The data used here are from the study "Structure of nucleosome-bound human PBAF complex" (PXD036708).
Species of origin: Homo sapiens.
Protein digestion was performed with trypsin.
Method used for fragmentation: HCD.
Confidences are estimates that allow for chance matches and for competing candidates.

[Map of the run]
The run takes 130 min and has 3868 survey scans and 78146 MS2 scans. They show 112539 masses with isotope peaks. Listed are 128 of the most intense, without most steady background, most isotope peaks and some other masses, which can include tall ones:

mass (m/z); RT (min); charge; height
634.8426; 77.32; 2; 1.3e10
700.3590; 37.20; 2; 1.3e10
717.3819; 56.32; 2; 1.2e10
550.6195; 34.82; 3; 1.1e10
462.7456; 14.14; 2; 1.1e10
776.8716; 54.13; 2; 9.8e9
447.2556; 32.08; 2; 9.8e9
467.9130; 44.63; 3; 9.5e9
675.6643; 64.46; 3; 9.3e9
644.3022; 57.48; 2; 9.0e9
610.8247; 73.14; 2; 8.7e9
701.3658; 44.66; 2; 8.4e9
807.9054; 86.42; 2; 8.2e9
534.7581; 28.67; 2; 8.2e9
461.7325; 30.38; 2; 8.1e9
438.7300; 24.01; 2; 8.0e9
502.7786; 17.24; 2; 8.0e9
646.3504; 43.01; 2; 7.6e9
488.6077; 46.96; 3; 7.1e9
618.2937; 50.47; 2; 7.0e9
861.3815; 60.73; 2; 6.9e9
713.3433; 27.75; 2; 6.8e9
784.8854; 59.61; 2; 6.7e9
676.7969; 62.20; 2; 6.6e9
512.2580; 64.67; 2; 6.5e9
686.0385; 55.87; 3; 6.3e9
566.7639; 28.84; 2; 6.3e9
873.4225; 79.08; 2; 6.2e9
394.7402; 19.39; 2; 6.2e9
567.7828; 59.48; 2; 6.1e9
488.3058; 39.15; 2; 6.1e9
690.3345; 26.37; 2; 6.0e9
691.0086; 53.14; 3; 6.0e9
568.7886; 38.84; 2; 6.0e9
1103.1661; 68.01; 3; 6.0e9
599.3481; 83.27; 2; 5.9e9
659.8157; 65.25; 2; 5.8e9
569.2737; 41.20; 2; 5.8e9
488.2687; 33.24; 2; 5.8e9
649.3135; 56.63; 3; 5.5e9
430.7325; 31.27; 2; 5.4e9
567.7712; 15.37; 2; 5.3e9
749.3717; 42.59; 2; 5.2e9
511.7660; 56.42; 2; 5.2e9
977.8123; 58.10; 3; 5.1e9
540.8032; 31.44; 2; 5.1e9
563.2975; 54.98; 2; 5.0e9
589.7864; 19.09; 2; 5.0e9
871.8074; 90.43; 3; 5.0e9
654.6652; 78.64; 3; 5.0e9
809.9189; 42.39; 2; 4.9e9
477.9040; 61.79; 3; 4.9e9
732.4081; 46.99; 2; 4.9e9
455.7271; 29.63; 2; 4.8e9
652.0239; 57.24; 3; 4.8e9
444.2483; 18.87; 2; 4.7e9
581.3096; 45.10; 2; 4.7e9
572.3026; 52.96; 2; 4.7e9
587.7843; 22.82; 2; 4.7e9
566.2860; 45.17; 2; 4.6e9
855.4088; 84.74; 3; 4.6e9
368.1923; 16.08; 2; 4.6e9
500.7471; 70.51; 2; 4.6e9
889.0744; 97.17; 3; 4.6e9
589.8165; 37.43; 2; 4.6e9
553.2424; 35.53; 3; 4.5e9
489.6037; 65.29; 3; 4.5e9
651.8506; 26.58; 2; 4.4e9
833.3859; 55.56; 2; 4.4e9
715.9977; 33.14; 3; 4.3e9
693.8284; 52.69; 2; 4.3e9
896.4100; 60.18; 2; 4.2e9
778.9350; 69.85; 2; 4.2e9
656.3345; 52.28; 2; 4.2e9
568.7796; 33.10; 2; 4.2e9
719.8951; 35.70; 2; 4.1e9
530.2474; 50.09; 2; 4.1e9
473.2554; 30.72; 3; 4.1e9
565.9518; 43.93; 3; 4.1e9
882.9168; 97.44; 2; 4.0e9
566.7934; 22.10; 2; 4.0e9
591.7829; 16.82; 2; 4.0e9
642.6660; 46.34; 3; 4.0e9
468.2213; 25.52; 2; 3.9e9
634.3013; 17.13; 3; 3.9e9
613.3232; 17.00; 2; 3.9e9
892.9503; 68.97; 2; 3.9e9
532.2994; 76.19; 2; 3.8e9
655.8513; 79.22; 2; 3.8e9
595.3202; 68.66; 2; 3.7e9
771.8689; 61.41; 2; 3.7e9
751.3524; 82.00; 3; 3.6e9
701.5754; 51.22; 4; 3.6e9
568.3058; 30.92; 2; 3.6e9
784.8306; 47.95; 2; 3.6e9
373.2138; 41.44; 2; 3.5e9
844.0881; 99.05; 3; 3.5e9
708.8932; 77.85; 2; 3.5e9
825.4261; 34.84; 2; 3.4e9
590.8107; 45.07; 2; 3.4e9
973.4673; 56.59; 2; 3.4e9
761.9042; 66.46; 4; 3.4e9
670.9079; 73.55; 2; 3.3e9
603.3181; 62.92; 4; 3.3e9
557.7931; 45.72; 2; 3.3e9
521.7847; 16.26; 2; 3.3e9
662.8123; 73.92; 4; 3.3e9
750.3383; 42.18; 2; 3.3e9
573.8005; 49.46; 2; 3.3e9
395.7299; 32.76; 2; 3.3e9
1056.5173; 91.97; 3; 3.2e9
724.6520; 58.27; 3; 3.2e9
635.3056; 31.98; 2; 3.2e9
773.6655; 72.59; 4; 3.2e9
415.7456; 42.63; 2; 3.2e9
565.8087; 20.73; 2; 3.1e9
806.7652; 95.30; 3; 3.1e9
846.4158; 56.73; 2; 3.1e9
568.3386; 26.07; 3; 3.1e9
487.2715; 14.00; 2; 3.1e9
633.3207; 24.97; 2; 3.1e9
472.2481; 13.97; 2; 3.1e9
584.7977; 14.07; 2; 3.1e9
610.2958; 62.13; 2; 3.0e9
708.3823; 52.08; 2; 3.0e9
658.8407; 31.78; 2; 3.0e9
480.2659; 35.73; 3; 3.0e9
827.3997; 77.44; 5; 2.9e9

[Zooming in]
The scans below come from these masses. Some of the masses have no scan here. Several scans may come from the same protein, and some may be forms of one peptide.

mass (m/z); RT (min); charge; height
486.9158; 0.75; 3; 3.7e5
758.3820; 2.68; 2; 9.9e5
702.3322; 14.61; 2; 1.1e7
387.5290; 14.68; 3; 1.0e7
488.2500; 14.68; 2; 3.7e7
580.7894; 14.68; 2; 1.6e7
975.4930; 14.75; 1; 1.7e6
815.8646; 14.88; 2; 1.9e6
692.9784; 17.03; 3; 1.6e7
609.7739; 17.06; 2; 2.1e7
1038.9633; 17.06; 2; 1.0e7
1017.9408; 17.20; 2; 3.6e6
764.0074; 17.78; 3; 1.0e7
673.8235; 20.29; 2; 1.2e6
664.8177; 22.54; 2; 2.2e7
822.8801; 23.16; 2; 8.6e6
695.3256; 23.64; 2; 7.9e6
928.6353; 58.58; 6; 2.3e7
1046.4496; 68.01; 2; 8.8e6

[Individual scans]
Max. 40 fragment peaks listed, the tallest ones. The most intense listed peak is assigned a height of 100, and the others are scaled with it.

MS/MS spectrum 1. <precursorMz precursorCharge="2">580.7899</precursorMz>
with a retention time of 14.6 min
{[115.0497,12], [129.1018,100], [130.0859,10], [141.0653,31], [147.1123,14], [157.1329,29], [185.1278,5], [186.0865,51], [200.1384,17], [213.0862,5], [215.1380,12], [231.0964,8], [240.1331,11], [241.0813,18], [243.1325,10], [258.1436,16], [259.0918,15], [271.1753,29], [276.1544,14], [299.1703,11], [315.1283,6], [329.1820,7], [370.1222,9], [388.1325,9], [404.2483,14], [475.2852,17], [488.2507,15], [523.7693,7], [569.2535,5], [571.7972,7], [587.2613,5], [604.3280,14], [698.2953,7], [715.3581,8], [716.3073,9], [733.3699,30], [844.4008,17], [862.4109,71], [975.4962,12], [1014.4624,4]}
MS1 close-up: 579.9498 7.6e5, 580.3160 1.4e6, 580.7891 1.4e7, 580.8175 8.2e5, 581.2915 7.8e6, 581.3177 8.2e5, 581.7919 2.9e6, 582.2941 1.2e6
Peptide candidates:
1) GGAIEEEAKEK [99%]
Marked peaks:
| m/z | ion |
|---|---|
| 115.0497 | b2 |
| 129.1018 | y1-H2O |
| 130.0859 | y1-NH3 |
| 147.1123 | y1 |
| 157.1329 | int(AI-CO) |
| 185.1278 | int(AI) |
| 186.0865 | b3 |
| 200.1384 | int(AK) |
| 215.1380 | int(IE-CO) |
| 231.0964 | int(EE-CO) |
| 241.0813 | int(EE-H2O) |
| 243.1325 | int(IE) |
| 258.1436 | y2-H2O |
| 259.0918 | int(EE) |
| 271.1753 | a4 |
| 276.1544 | y2 |
| 299.1703 | b4 |
| 329.1820 | int(EAK) |
| 370.1222 | int(EEE-H2O) |
| 388.1325 | int(EEE) |
| 404.2483 | y3 |
| 475.2852 | y4 |
| 488.2507 | y8++ |
| 523.7693 | y9++ |
| 604.3280 | y5 |
| 715.3581 | y6-H2O |
| 733.3699 | y6 |
| 844.4008 | y7-H2O |
| 862.4109 | y7 |
| 975.4962 | y8 |
| 1014.4624 | b10 |

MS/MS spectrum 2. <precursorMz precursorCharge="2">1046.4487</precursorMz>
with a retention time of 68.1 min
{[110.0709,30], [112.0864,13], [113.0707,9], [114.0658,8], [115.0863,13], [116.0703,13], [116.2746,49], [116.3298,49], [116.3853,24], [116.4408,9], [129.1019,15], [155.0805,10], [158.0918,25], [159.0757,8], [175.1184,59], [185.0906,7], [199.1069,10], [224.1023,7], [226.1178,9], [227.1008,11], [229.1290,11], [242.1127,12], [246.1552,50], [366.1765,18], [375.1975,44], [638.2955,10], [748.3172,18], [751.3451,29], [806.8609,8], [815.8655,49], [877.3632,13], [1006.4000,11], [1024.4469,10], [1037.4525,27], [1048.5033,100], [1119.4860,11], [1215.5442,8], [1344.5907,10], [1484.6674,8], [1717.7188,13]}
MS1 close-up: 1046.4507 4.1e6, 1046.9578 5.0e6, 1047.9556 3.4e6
Peptide candidates:
1) GTTSDEPERIEESGNDEAR [99%]
Marked peaks:
| m/z | ion |
|---|---|
| 112.0864 | immonium R-NH3 |
| 158.0918 | y1-NH3 |
| 159.0757 | b2 |
| 175.1184 | y1 |
| 199.1069 | int(EP-CO) |
| 227.1008 | int(EP) |
| 229.1290 | y2-NH3 |
| 242.1127 | b3-H2O |
| 246.1552 | y2 |
| 375.1975 | y3 |
| 638.2955 | y11++ |
| 748.3172 | y7 |
| 751.3451 | y13++ |
| 806.8609 | y14-H2O++ |
| 815.8655 | y14++ |
| 877.3632 | y8 |
| 1006.4000 | y9 |
| 1037.4525 | p-H2O++ |
| 1119.4860 | y10 |
| 1215.5442 | b11 |
| 1344.5907 | b12 |
| 1484.6674 | y13-NH3 |
| 1717.7188 | b16 |

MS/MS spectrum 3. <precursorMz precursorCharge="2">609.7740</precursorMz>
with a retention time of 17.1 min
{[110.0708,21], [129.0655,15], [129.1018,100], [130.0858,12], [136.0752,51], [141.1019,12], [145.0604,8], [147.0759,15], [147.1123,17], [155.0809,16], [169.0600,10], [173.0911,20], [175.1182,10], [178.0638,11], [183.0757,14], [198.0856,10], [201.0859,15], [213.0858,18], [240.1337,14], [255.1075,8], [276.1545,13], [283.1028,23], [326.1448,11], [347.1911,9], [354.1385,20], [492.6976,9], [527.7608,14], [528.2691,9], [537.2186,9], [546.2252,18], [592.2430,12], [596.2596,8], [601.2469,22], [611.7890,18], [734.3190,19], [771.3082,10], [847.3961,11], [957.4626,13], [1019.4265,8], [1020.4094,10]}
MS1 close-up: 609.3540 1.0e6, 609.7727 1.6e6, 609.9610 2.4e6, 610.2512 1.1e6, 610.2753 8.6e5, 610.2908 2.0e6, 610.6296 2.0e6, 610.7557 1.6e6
Peptide candidates:
1) EGGGAIEEEAKE [90%]
Marked peaks:
| m/z | ion |
|---|---|
| 169.0600 | b2-H2O |
| 276.1545 | y2 |
| 283.1028 | b4-H2O |
| 347.1911 | y3 |
| 354.1385 | b5-H2O |
| 596.2596 | b7-H2O |
| 734.3190 | y6 |
| 847.3961 | y7 |
| 957.4626 | y9-H2O |

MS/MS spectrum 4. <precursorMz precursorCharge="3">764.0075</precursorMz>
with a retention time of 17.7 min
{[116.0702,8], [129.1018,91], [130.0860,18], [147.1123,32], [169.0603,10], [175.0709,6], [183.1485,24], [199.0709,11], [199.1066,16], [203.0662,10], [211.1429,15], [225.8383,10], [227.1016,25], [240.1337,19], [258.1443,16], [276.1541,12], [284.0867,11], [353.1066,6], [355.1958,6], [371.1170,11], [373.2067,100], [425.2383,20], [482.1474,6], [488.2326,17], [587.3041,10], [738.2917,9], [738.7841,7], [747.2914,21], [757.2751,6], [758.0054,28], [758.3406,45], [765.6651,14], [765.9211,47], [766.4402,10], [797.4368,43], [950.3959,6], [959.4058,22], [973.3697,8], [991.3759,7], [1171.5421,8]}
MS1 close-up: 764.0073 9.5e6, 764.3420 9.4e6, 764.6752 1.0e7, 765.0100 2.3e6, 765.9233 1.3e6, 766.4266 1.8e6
Peptide candidates:
1) EGDSEKESEKSDGDPIVDPEK [90%]
Marked peaks:
| m/z | ion |
|---|---|
| 129.1018 | y1-H2O |
| 130.0860 | y1-NH3 |
| 147.1123 | y1 |
| 169.0603 | b2-H2O |
| 175.0709 | int(DS-CO) |
| 183.1485 | int(PI-CO) |
| 199.1066 | int(PE-CO) |
| 203.0662 | int(DS) |
| 211.1429 | int(PI) |
| 227.1016 | int(PE) |
| 258.1443 | y2-H2O |
| 276.1541 | y2 |
| 284.0867 | b3-H2O |
| 355.1958 | y3-H2O |
| 371.1170 | b4-H2O |
| 373.2067 | y3 |
| 425.2383 | int(DPIV) |
| 488.2326 | y4 |
| 587.3041 | y5 |
| 738.2917 | b14-H2O++ |
| 738.7841 | b14-NH3++ |
| 747.2914 | b14++ |
| 758.0054 | p-H2O+++ |
| 758.3406 | p-H2O+++ isotope |
| 797.4368 | y7 |
| 950.3959 | b18-H2O++ |
| 959.4058 | b18++ |
| 973.3697 | b9-H2O |
| 991.3759 | b9 |
| 1171.5421 | y11 |

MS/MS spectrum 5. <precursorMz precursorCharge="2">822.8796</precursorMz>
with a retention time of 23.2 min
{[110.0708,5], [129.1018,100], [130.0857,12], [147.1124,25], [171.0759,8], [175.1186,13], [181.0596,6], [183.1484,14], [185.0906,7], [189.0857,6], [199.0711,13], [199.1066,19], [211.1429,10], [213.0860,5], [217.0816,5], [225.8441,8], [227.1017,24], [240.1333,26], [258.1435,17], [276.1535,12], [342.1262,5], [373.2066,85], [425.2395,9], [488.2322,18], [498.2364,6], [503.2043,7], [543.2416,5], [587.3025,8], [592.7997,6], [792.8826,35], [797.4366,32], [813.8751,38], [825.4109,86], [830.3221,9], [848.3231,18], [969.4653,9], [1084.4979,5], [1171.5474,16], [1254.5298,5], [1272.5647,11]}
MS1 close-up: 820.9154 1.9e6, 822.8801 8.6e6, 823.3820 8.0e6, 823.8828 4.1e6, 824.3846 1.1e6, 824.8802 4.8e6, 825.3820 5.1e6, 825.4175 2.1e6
Compared with scan 4, the neutral mass is about 645.26 Da lighter. Shared peaks include scan 4's y1, y2, y3, y4, y5, y7 and y11.
Peptide candidates:
1) ESEKSDGDPIVDPEK [99%]
Marked peaks:
| m/z | ion |
|---|---|
| 129.1018 | y1-H2O |
| 130.0857 | y1-NH3 |
| 147.1124 | y1 |
| 183.1484 | int(PI-CO) |
| 185.0906 | int(DP-CO) |
| 189.0857 | a2 |
| 199.0711 | b2-H2O |
| 199.1066 | int(PE-CO) |
| 211.1429 | int(PI) |
| 213.0860 | int(DP) |
| 217.0816 | b2 |
| 227.1017 | int(PE) |
| 258.1435 | y2-H2O |
| 276.1535 | y2 |
| 342.1262 | int(DPE) |
| 373.2066 | y3 |
| 425.2395 | int(DPIV) |
| 488.2322 | y4 |
| 543.2416 | b5-H2O |
| 587.3025 | y5 |
| 797.4366 | y7 |
| 813.8751 | p-H2O++ |
| 830.3221 | b8-H2O |
| 848.3231 | b8 |
| 1084.4979 | y10 |
| 1171.5474 | y11 |
| 1254.5298 | b12-H2O |
| 1272.5647 | b12 |

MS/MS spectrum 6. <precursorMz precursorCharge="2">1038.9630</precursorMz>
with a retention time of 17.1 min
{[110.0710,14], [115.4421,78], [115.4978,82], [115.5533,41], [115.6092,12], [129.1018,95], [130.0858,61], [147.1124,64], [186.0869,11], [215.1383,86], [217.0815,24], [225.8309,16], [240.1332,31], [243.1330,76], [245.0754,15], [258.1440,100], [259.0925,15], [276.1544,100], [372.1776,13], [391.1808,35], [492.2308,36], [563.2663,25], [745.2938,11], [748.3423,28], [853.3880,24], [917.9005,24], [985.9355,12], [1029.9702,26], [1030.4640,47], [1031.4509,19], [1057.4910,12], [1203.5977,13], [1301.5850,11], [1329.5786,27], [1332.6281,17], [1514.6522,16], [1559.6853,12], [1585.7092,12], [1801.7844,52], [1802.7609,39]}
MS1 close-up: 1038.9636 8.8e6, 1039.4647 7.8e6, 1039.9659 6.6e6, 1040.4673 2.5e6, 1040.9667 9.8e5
Peptide candidates:
1) IEESGNDEARVEGQATDEK [99%]
Marked peaks:
| m/z | ion |
|---|---|
| 129.1018 | y1-H2O |
| 130.0858 | y1-NH3 |
| 147.1124 | y1 |
| 186.0869 | int(GQ) |
| 215.1383 | a2 |
| 217.0815 | int(ES) |
| 243.1330 | b2 |
| 245.0754 | int(DE) |
| 258.1440 | y2-H2O |
| 259.0925 | int(EE) |
| 276.1544 | y2 |
| 372.1776 | b3 |
| 391.1808 | y3 |
| 492.2308 | y4 |
| 563.2663 | y5 |
| 745.2938 | b7 |
| 748.3423 | y7 |
| 853.3880 | y16++ |
| 917.9005 | y17++ |
| 1029.9702 | p-H2O++ |
| 1030.4640 | p-NH3++ |
| 1203.5977 | y11 |
| 1301.5850 | a12 |
| 1329.5786 | b12 |
| 1332.6281 | y12 |
| 1514.6522 | b14 |
| 1585.7092 | b15 |
| 1801.7844 | b17 |

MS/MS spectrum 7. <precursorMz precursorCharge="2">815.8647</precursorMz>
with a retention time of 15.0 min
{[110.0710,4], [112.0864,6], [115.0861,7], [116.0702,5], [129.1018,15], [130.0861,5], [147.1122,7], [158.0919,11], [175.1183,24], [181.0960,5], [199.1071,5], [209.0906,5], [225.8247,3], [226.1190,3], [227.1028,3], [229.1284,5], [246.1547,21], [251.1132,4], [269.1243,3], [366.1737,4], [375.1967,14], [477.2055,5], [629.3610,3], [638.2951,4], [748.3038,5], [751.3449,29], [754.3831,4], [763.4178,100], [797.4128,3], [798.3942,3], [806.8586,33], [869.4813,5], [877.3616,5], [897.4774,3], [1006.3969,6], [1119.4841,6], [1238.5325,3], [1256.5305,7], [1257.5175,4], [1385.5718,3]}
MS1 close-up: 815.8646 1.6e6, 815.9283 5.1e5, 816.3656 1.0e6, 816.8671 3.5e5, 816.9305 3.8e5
Against scan 2, the neutral mass is about 461.17 Da lighter. Shared peaks include that scan's y1, y2, y3, y8, y9, y10, y11++ and y13++. Moved by the same mass: scan 2's b16 to 1256.5305 (b11 here).
Peptide candidates:
1) EPERIEESGNDEAR [99%]
Marked peaks:
| m/z | ion |
|---|---|
| 112.0864 | immonium R-NH3 |
| 158.0919 | y1-NH3 |
| 175.1183 | y1 |
| 199.1071 | a2 |
| 209.0906 | b2-H2O |
| 227.1028 | b2 |
| 229.1284 | y2-NH3 |
| 246.1547 | y2 |
| 375.1967 | y3 |
| 477.2055 | b8-NH3++ |
| 638.2951 | y11++ |
| 751.3449 | y13++ |
| 806.8586 | p-H2O++ |
| 877.3616 | y8 |
| 1006.3969 | y9 |
| 1119.4841 | y10 |
| 1238.5325 | b11-H2O |
| 1256.5305 | b11 |
| 1385.5718 | b12 |

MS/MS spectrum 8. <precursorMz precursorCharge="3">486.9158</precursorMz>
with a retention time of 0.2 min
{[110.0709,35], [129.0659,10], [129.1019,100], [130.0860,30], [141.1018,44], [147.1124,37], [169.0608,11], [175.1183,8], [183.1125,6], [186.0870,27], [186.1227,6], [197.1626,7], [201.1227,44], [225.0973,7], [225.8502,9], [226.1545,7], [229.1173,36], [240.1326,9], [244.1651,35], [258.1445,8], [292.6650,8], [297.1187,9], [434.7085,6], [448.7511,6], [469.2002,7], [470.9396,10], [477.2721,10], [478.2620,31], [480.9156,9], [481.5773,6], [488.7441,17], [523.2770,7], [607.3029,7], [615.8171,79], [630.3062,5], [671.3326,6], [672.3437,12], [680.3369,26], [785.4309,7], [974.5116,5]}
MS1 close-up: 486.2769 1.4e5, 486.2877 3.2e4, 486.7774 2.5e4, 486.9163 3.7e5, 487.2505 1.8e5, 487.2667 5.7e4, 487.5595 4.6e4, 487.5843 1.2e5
Peptide candidates:
1) VEGQATDEKKEPK [99%]
Marked peaks:
| m/z | ion |
|---|---|
| 129.1019 | y1-H2O |
| 130.0860 | y1-NH3 |
| 147.1124 | y1 |
| 186.0870 | int(GQ) |
| 201.1227 | a2 |
| 226.1545 | y2-H2O |
| 229.1173 | b2 |
| 244.1651 | y2 |
| 258.1445 | a3 |
| 480.9156 | p-H2O+++ |
| 523.2770 | y9++ |
| 607.3029 | y11-NH3++ |
| 615.8171 | y11++ |
| 671.3326 | y12-H2O++ |
| 680.3369 | y12++ |
| 974.5116 | y8 |

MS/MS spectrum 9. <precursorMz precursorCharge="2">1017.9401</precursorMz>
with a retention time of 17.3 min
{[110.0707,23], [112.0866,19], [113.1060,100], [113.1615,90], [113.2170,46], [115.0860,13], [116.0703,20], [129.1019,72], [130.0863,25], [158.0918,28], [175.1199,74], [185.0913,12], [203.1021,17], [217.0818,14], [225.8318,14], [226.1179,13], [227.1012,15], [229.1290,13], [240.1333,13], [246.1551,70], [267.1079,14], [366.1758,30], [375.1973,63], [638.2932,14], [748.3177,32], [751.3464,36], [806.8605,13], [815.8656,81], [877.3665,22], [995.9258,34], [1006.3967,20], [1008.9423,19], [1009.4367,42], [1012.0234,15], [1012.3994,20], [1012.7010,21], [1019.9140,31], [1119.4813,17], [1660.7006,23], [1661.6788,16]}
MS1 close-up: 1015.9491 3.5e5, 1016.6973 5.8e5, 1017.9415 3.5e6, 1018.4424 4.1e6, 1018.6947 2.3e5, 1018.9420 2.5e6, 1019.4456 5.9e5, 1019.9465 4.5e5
Against scan 2, this peptide measures about 57.02 Da lighter. Shared peaks include that scan's y3, y7, y8, y9, y10, y11++, y13++ and y14++. Shifted by that mass: that scan's b16 to 1660.7006 (b15 here).
Peptide candidates:
1) TTSDEPERIEESGNDEAR [99%]
Marked peaks:
| m/z | ion |
|---|---|
| 112.0866 | immonium R-NH3 |
| 158.0918 | y1-NH3 |
| 175.1199 | y1 |
| 185.0913 | b2-H2O |
| 203.1021 | b2 |
| 217.0818 | int(ES) |
| 227.1012 | int(EP) |
| 229.1290 | y2-NH3 |
| 246.1551 | y2 |
| 375.1973 | y3 |
| 638.2932 | y11++ |
| 748.3177 | y7 |
| 751.3464 | y13++ |
| 806.8605 | y14-H2O++ |
| 815.8656 | y14++ |
| 877.3665 | y8 |
| 1006.3967 | y9 |
| 1008.9423 | p-H2O++ |
| 1009.4367 | p-NH3++ |
| 1119.4813 | y10 |
| 1660.7006 | b15 |

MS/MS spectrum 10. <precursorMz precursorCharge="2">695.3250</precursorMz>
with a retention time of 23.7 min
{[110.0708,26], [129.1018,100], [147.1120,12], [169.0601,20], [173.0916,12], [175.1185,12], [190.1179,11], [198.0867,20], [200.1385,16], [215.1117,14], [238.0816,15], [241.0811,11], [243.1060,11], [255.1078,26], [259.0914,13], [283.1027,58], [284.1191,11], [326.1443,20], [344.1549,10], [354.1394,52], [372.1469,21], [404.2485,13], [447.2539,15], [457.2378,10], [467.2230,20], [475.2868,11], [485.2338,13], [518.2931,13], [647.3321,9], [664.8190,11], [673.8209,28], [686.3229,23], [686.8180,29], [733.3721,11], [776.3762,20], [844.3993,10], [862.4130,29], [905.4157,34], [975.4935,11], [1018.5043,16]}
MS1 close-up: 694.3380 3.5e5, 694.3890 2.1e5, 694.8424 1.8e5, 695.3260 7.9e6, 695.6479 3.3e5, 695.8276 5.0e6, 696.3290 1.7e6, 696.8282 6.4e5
Against scan 3, this peptide measures about 171.10 Da heavier. Shifted by that mass: that scan's y2 to 447.2539 (y3 here), y3 to 518.2931 (y4 here), y6 to 905.4157 (y7 here), y7 to 1018.5043 (y8 here).
Peptide candidates:
1) EGGGAIEEEAK(carb)EK [85%]
Marked peaks:
| m/z | ion |
|---|---|
| 129.1018 | y1-H2O |
| 147.1120 | y1 |
| 169.0601 | b2-H2O |
| 241.0811 | int(EE-H2O) |
| 243.1060 | int(GGGA) |
| 259.0914 | int(EE) |
| 283.1027 | b4-H2O |
| 344.1549 | a5 |
| 354.1394 | b5-H2O |
| 372.1469 | b5 |
| 447.2539 | y3 |
| 457.2378 | a6 |
| 467.2230 | b6-H2O |
| 485.2338 | b6 |
| 518.2931 | y4 |
| 647.3321 | y5 |
| 686.3229 | p-H2O++ |
| 686.8180 | p-NH3++ |
| 776.3762 | y6 |
| 905.4157 | y7 |
| 1018.5043 | y8 |

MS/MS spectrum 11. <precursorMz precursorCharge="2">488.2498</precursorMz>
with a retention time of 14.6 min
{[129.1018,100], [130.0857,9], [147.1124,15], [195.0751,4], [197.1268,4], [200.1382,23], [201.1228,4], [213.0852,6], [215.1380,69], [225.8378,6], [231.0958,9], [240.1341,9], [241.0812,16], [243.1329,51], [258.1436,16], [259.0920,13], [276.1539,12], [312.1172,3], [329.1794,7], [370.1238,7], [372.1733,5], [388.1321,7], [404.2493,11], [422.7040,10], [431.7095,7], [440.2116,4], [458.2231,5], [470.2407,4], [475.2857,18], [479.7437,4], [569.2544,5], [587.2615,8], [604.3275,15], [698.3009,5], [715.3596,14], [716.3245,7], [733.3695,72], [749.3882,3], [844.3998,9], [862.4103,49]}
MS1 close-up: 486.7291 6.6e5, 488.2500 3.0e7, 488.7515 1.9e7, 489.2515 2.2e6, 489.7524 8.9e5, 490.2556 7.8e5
Compared with scan 1, this peptide measures about 185.08 Da lighter. The two peak together, so the shorter may have broken off the longer in the ion source. Recurring here: that scan's y1, y2, y3, y4, y5, y6 and y7.
Peptide candidates:
1) IEEEAKEK [99%]
Marked peaks:
| m/z | ion |
|---|---|
| 129.1018 | y1-H2O |
| 130.0857 | y1-NH3 |
| 147.1124 | y1 |
| 200.1382 | int(AK) |
| 215.1380 | a2 |
| 231.0958 | int(EE-CO) |
| 241.0812 | int(EE-H2O) |
| 243.1329 | b2 |
| 258.1436 | y2-H2O |
| 259.0920 | int(EE) |
| 276.1539 | y2 |
| 329.1794 | int(EAK) |
| 370.1238 | int(EEE-H2O) |
| 372.1733 | b3 |
| 388.1321 | int(EEE) |
| 404.2493 | y3 |
| 422.7040 | y7-H2O++ |
| 431.7095 | y7++ |
| 458.2231 | int(EEAK) |
| 475.2857 | y4 |
| 604.3275 | y5 |
| 715.3596 | y6-H2O |
| 733.3695 | y6 |
| 844.3998 | y7-H2O |
| 862.4103 | y7 |

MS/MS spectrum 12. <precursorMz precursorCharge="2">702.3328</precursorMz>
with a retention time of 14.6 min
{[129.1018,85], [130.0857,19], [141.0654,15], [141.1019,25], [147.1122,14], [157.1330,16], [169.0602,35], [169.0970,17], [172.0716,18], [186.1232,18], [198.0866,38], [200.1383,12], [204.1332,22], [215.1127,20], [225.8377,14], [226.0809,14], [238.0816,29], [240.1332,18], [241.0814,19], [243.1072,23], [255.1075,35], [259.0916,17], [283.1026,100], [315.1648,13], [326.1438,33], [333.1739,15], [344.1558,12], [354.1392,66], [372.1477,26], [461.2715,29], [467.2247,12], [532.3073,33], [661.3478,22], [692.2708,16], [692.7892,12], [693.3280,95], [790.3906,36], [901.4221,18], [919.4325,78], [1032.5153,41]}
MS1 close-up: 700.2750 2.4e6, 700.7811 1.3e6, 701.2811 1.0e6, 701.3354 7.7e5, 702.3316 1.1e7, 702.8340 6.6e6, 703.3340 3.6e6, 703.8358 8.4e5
Compared with scan 10, the neutral mass is about 14.02 Da heavier. The peaks in common include that scan's b5 and y1. Shifted by that mass: that scan's y3 to 461.2715, y4 to 532.3073, y5 to 661.3478, y6 to 790.3906, y7 to 919.4325.
Peptide candidates:
1) EGGGAIEEEAKE(cam)K [70%]
Marked peaks:
| m/z | ion |
|---|---|
| 129.1018 | y1-H2O |
| 130.0857 | y1-NH3 |
| 147.1122 | y1 |
| 169.0602 | b2-H2O |
| 172.0716 | int(GGG) |
| 200.1383 | int(AK) |
| 226.0809 | b3-H2O |
| 241.0814 | int(EE-H2O) |
| 243.1072 | int(GGGA) |
| 259.0916 | int(EE) |
| 283.1026 | b4-H2O |
| 315.1648 | y2-H2O |
| 333.1739 | y2 |
| 344.1558 | a5 |
| 354.1392 | b5-H2O |
| 372.1477 | b5 |
| 461.2715 | y3 |
| 467.2247 | b6-H2O |
| 532.3073 | y4 |
| 661.3478 | y5 |
| 693.3280 | p-H2O++ |
| 790.3906 | y6 |
| 901.4221 | y7-H2O |
| 919.4325 | y7 |
| 1032.5153 | y8 |

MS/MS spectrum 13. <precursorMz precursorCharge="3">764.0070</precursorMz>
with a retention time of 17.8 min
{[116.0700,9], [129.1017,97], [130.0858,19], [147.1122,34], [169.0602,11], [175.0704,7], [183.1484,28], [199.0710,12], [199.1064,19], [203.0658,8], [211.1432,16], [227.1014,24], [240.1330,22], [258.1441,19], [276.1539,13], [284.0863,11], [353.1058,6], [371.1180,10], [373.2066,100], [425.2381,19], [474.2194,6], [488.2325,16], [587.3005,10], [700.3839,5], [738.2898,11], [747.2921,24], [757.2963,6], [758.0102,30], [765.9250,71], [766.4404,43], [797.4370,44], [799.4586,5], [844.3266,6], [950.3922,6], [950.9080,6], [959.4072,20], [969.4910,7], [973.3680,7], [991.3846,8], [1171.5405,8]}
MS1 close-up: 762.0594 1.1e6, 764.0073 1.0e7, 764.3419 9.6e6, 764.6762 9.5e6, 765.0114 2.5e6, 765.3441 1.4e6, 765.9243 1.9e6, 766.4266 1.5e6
Same precursor as scan 4 and at about the same time. Recurring here: that scan's b18++, y1, y2, y3, y4, y5, y7 and y11.
Peptide candidates:
1) EGDSEKESEKSDGDPIVDPEK [99%]
Marked peaks:
| m/z | ion |
|---|---|
| 129.1017 | y1-H2O |
| 130.0858 | y1-NH3 |
| 147.1122 | y1 |
| 169.0602 | b2-H2O |
| 175.0704 | int(DS-CO) |
| 183.1484 | int(PI-CO) |
| 199.1064 | int(PE-CO) |
| 203.0658 | int(DS) |
| 211.1432 | int(PI) |
| 227.1014 | int(PE) |
| 258.1441 | y2-H2O |
| 276.1539 | y2 |
| 284.0863 | b3-H2O |
| 371.1180 | b4-H2O |
| 373.2066 | y3 |
| 425.2381 | int(DPIV) |
| 474.2194 | int(SEKE) |
| 488.2325 | y4 |
| 587.3005 | y5 |
| 700.3839 | y6 |
| 738.2898 | b14-H2O++ |
| 747.2921 | b14++ |
| 757.2963 | b7-H2O |
| 758.0102 | p-H2O+++ |
| 797.4370 | y7 |
| 844.3266 | b8-H2O |
| 959.4072 | b18++ |
| 969.4910 | y9 |
| 973.3680 | b9-H2O |
| 991.3846 | b9 |
| 1171.5405 | y11 |

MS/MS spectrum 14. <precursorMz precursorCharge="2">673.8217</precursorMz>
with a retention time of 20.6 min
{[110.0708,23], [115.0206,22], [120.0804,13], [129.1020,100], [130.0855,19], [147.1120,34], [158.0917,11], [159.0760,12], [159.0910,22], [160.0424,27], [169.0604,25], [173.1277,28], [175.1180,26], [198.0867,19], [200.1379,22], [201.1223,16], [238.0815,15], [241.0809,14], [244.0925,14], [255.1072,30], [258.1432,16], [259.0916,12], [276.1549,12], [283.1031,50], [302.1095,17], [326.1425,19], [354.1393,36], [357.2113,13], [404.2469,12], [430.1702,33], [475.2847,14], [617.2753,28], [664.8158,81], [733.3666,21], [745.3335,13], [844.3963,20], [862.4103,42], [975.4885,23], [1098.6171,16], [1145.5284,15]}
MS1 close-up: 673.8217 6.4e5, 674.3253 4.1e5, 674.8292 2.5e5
Against scan 10, the neutral mass is about 43.01 Da lighter. The peaks in common include that scan's y1. Shifted by that mass: that scan's y3 to 404.2469, y4 to 475.2847, y6 to 733.3666, y7 to 862.4103, y8 to 975.4885.
Peptide candidates:
1) EGGGAIEEEAKEK [99%]
Marked peaks:
| m/z | ion |
|---|---|
| 129.1020 | y1-H2O |
| 130.0855 | y1-NH3 |
| 147.1120 | y1 |
| 159.0760 | a2 |
| 169.0604 | b2-H2O |
| 200.1379 | int(AK) |
| 241.0809 | int(EE-H2O) |
| 244.0925 | b3 |
| 258.1432 | y2-H2O |
| 259.0916 | int(EE) |
| 276.1549 | y2 |
| 283.1031 | b4-H2O |
| 354.1393 | b5-H2O |
| 404.2469 | y3 |
| 475.2847 | y4 |
| 664.8158 | p-H2O++ |
| 733.3666 | y6 |
| 844.3963 | y7-H2O |
| 862.4103 | y7 |
| 975.4885 | y8 |

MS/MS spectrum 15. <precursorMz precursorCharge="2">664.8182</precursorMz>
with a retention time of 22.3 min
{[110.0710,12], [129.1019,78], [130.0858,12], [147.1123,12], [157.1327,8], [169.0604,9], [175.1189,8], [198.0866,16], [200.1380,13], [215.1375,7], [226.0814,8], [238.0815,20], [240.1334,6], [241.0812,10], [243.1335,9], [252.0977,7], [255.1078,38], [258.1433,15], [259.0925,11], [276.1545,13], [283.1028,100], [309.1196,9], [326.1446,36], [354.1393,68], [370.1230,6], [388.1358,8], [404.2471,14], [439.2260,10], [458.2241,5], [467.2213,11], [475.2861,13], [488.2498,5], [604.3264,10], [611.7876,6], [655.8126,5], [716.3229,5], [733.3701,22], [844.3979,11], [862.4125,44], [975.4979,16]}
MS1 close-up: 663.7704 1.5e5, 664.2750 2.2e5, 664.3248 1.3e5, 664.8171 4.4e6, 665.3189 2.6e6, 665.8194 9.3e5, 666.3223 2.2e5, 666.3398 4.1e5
Compared with scan 14, this peptide measures about 18.01 Da lighter. The peaks in common include scan 14's y1, y2, y3, y4, y6, y7 and y8. Moved by the same mass: that scan's b3 to 226.0814.
Peptide candidates:
1) (pyro)-EGGGAIEEEAKEK [75%]
Marked peaks:
| m/z | ion |
|---|---|
| 129.1019 | y1-H2O |
| 130.0858 | y1-NH3 |
| 147.1123 | y1 |
| 169.0604 | b2 |
| 198.0866 | a3 |
| 200.1380 | int(AK) |
| 215.1375 | int(IE-CO) |
| 226.0814 | b3 |
| 241.0812 | int(EE-H2O) |
| 243.1335 | int(IE) |
| 255.1078 | a4 |
| 258.1433 | y2-H2O |
| 259.0925 | int(EE) |
| 276.1545 | y2 |
| 283.1028 | b4 |
| 326.1446 | a5 |
| 354.1393 | b5 |
| 370.1230 | int(EEE-H2O) |
| 388.1358 | int(EEE) |
| 404.2471 | y3 |
| 439.2260 | a6 |
| 458.2241 | int(EEAK) |
| 467.2213 | b6 |
| 475.2861 | y4 |
| 488.2498 | y8++ |
| 604.3264 | y5 |
| 655.8126 | p-H2O++ |
| 733.3701 | y6 |
| 844.3979 | y7-H2O |
| 862.4125 | y7 |
| 975.4979 | y8 |

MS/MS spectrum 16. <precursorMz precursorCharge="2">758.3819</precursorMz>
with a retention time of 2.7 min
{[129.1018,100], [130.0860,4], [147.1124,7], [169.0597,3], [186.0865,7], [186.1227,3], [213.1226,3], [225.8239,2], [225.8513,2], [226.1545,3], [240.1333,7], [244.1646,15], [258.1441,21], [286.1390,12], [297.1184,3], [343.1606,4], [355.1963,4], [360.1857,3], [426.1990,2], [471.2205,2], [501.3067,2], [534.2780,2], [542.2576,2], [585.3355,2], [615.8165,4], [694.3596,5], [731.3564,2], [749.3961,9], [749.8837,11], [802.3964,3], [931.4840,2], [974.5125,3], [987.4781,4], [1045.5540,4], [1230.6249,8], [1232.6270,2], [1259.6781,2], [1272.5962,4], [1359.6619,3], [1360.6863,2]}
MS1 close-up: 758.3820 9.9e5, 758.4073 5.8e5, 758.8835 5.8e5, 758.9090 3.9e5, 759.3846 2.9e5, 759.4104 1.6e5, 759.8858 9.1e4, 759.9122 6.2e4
Compared with scan 8, this peptide measures about 57.02 Da heavier. The peaks in common include scan 8's y1, y2, y8 and y11++. Shifted by that mass: scan 8's b2 to 286.1390.
Peptide candidates:
1) (cam)-VEGQATDEKKEPK [85%]
Marked peaks:
| m/z | ion |
|---|---|
| 129.1018 | a1 |
| 130.0860 | y1-NH3 |
| 147.1124 | y1 |
| 186.0865 | int(GQ) |
| 226.1545 | y2-H2O |
| 244.1646 | y2 |
| 258.1441 | a2 |
| 286.1390 | b2 |
| 343.1606 | b3 |
| 355.1963 | y3-H2O |
| 471.2205 | b4 |
| 501.3067 | y4 |
| 542.2576 | b5 |
| 615.8165 | y11++ |
| 749.8837 | p-NH3++ |
| 974.5125 | y8 |
| 1045.5540 | y9 |
| 1230.6249 | y11 |
| 1272.5962 | b11 |
| 1359.6619 | y12 |

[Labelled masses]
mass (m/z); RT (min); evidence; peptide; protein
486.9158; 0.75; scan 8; VEGQATDEKKEPK; SMARCC2
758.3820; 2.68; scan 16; (cam)-VEGQATDEKKEPK; SMARCC2
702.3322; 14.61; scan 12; EGGGAIEEEAKE(cam)K (uncertain); SMARCC2, if the peptide is right
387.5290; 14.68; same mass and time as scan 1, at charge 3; GGAIEEEAKEK; SMARCC2
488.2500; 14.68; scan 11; IEEEAKEK; SMARCC2
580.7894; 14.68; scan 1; GGAIEEEAKEK; SMARCC2
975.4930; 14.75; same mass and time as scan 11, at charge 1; IEEEAKEK; SMARCC2
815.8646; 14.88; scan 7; EPERIEESGNDEAR; SMARCC2
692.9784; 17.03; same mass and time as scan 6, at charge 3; IEESGNDEARVEGQATDEK; SMARCC2
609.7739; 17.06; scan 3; EGGGAIEEEAKE; SMARCC2
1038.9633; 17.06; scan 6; IEESGNDEARVEGQATDEK; SMARCC2
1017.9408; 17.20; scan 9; TTSDEPERIEESGNDEAR; SMARCC2
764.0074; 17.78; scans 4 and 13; EGDSEKESEKSDGDPIVDPEK; SMARCC2
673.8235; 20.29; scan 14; EGGGAIEEEAKEK; SMARCC2
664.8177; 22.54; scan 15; (pyro)-EGGGAIEEEAKEK (uncertain); SMARCC2, if the peptide is right
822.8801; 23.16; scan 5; ESEKSDGDPIVDPEK; SMARCC2
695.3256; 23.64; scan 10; EGGGAIEEEAK(carb)EK; SMARCC2
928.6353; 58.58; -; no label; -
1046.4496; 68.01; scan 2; GTTSDEPERIEESGNDEAR; SMARCC2

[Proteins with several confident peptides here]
- Scans 1, 2, 3, 4, 5, 6, 7, 8, 9, 10, 11, 13, 14 and 16: 11 peptides of SWI/SNF complex subunit SMARCC2 (SMARCC2, Q8TAQ2). These scans cover residues 742-773, 777-789 and 803-823 of its 1214 residues. Scans 12 and 15 may belong here too.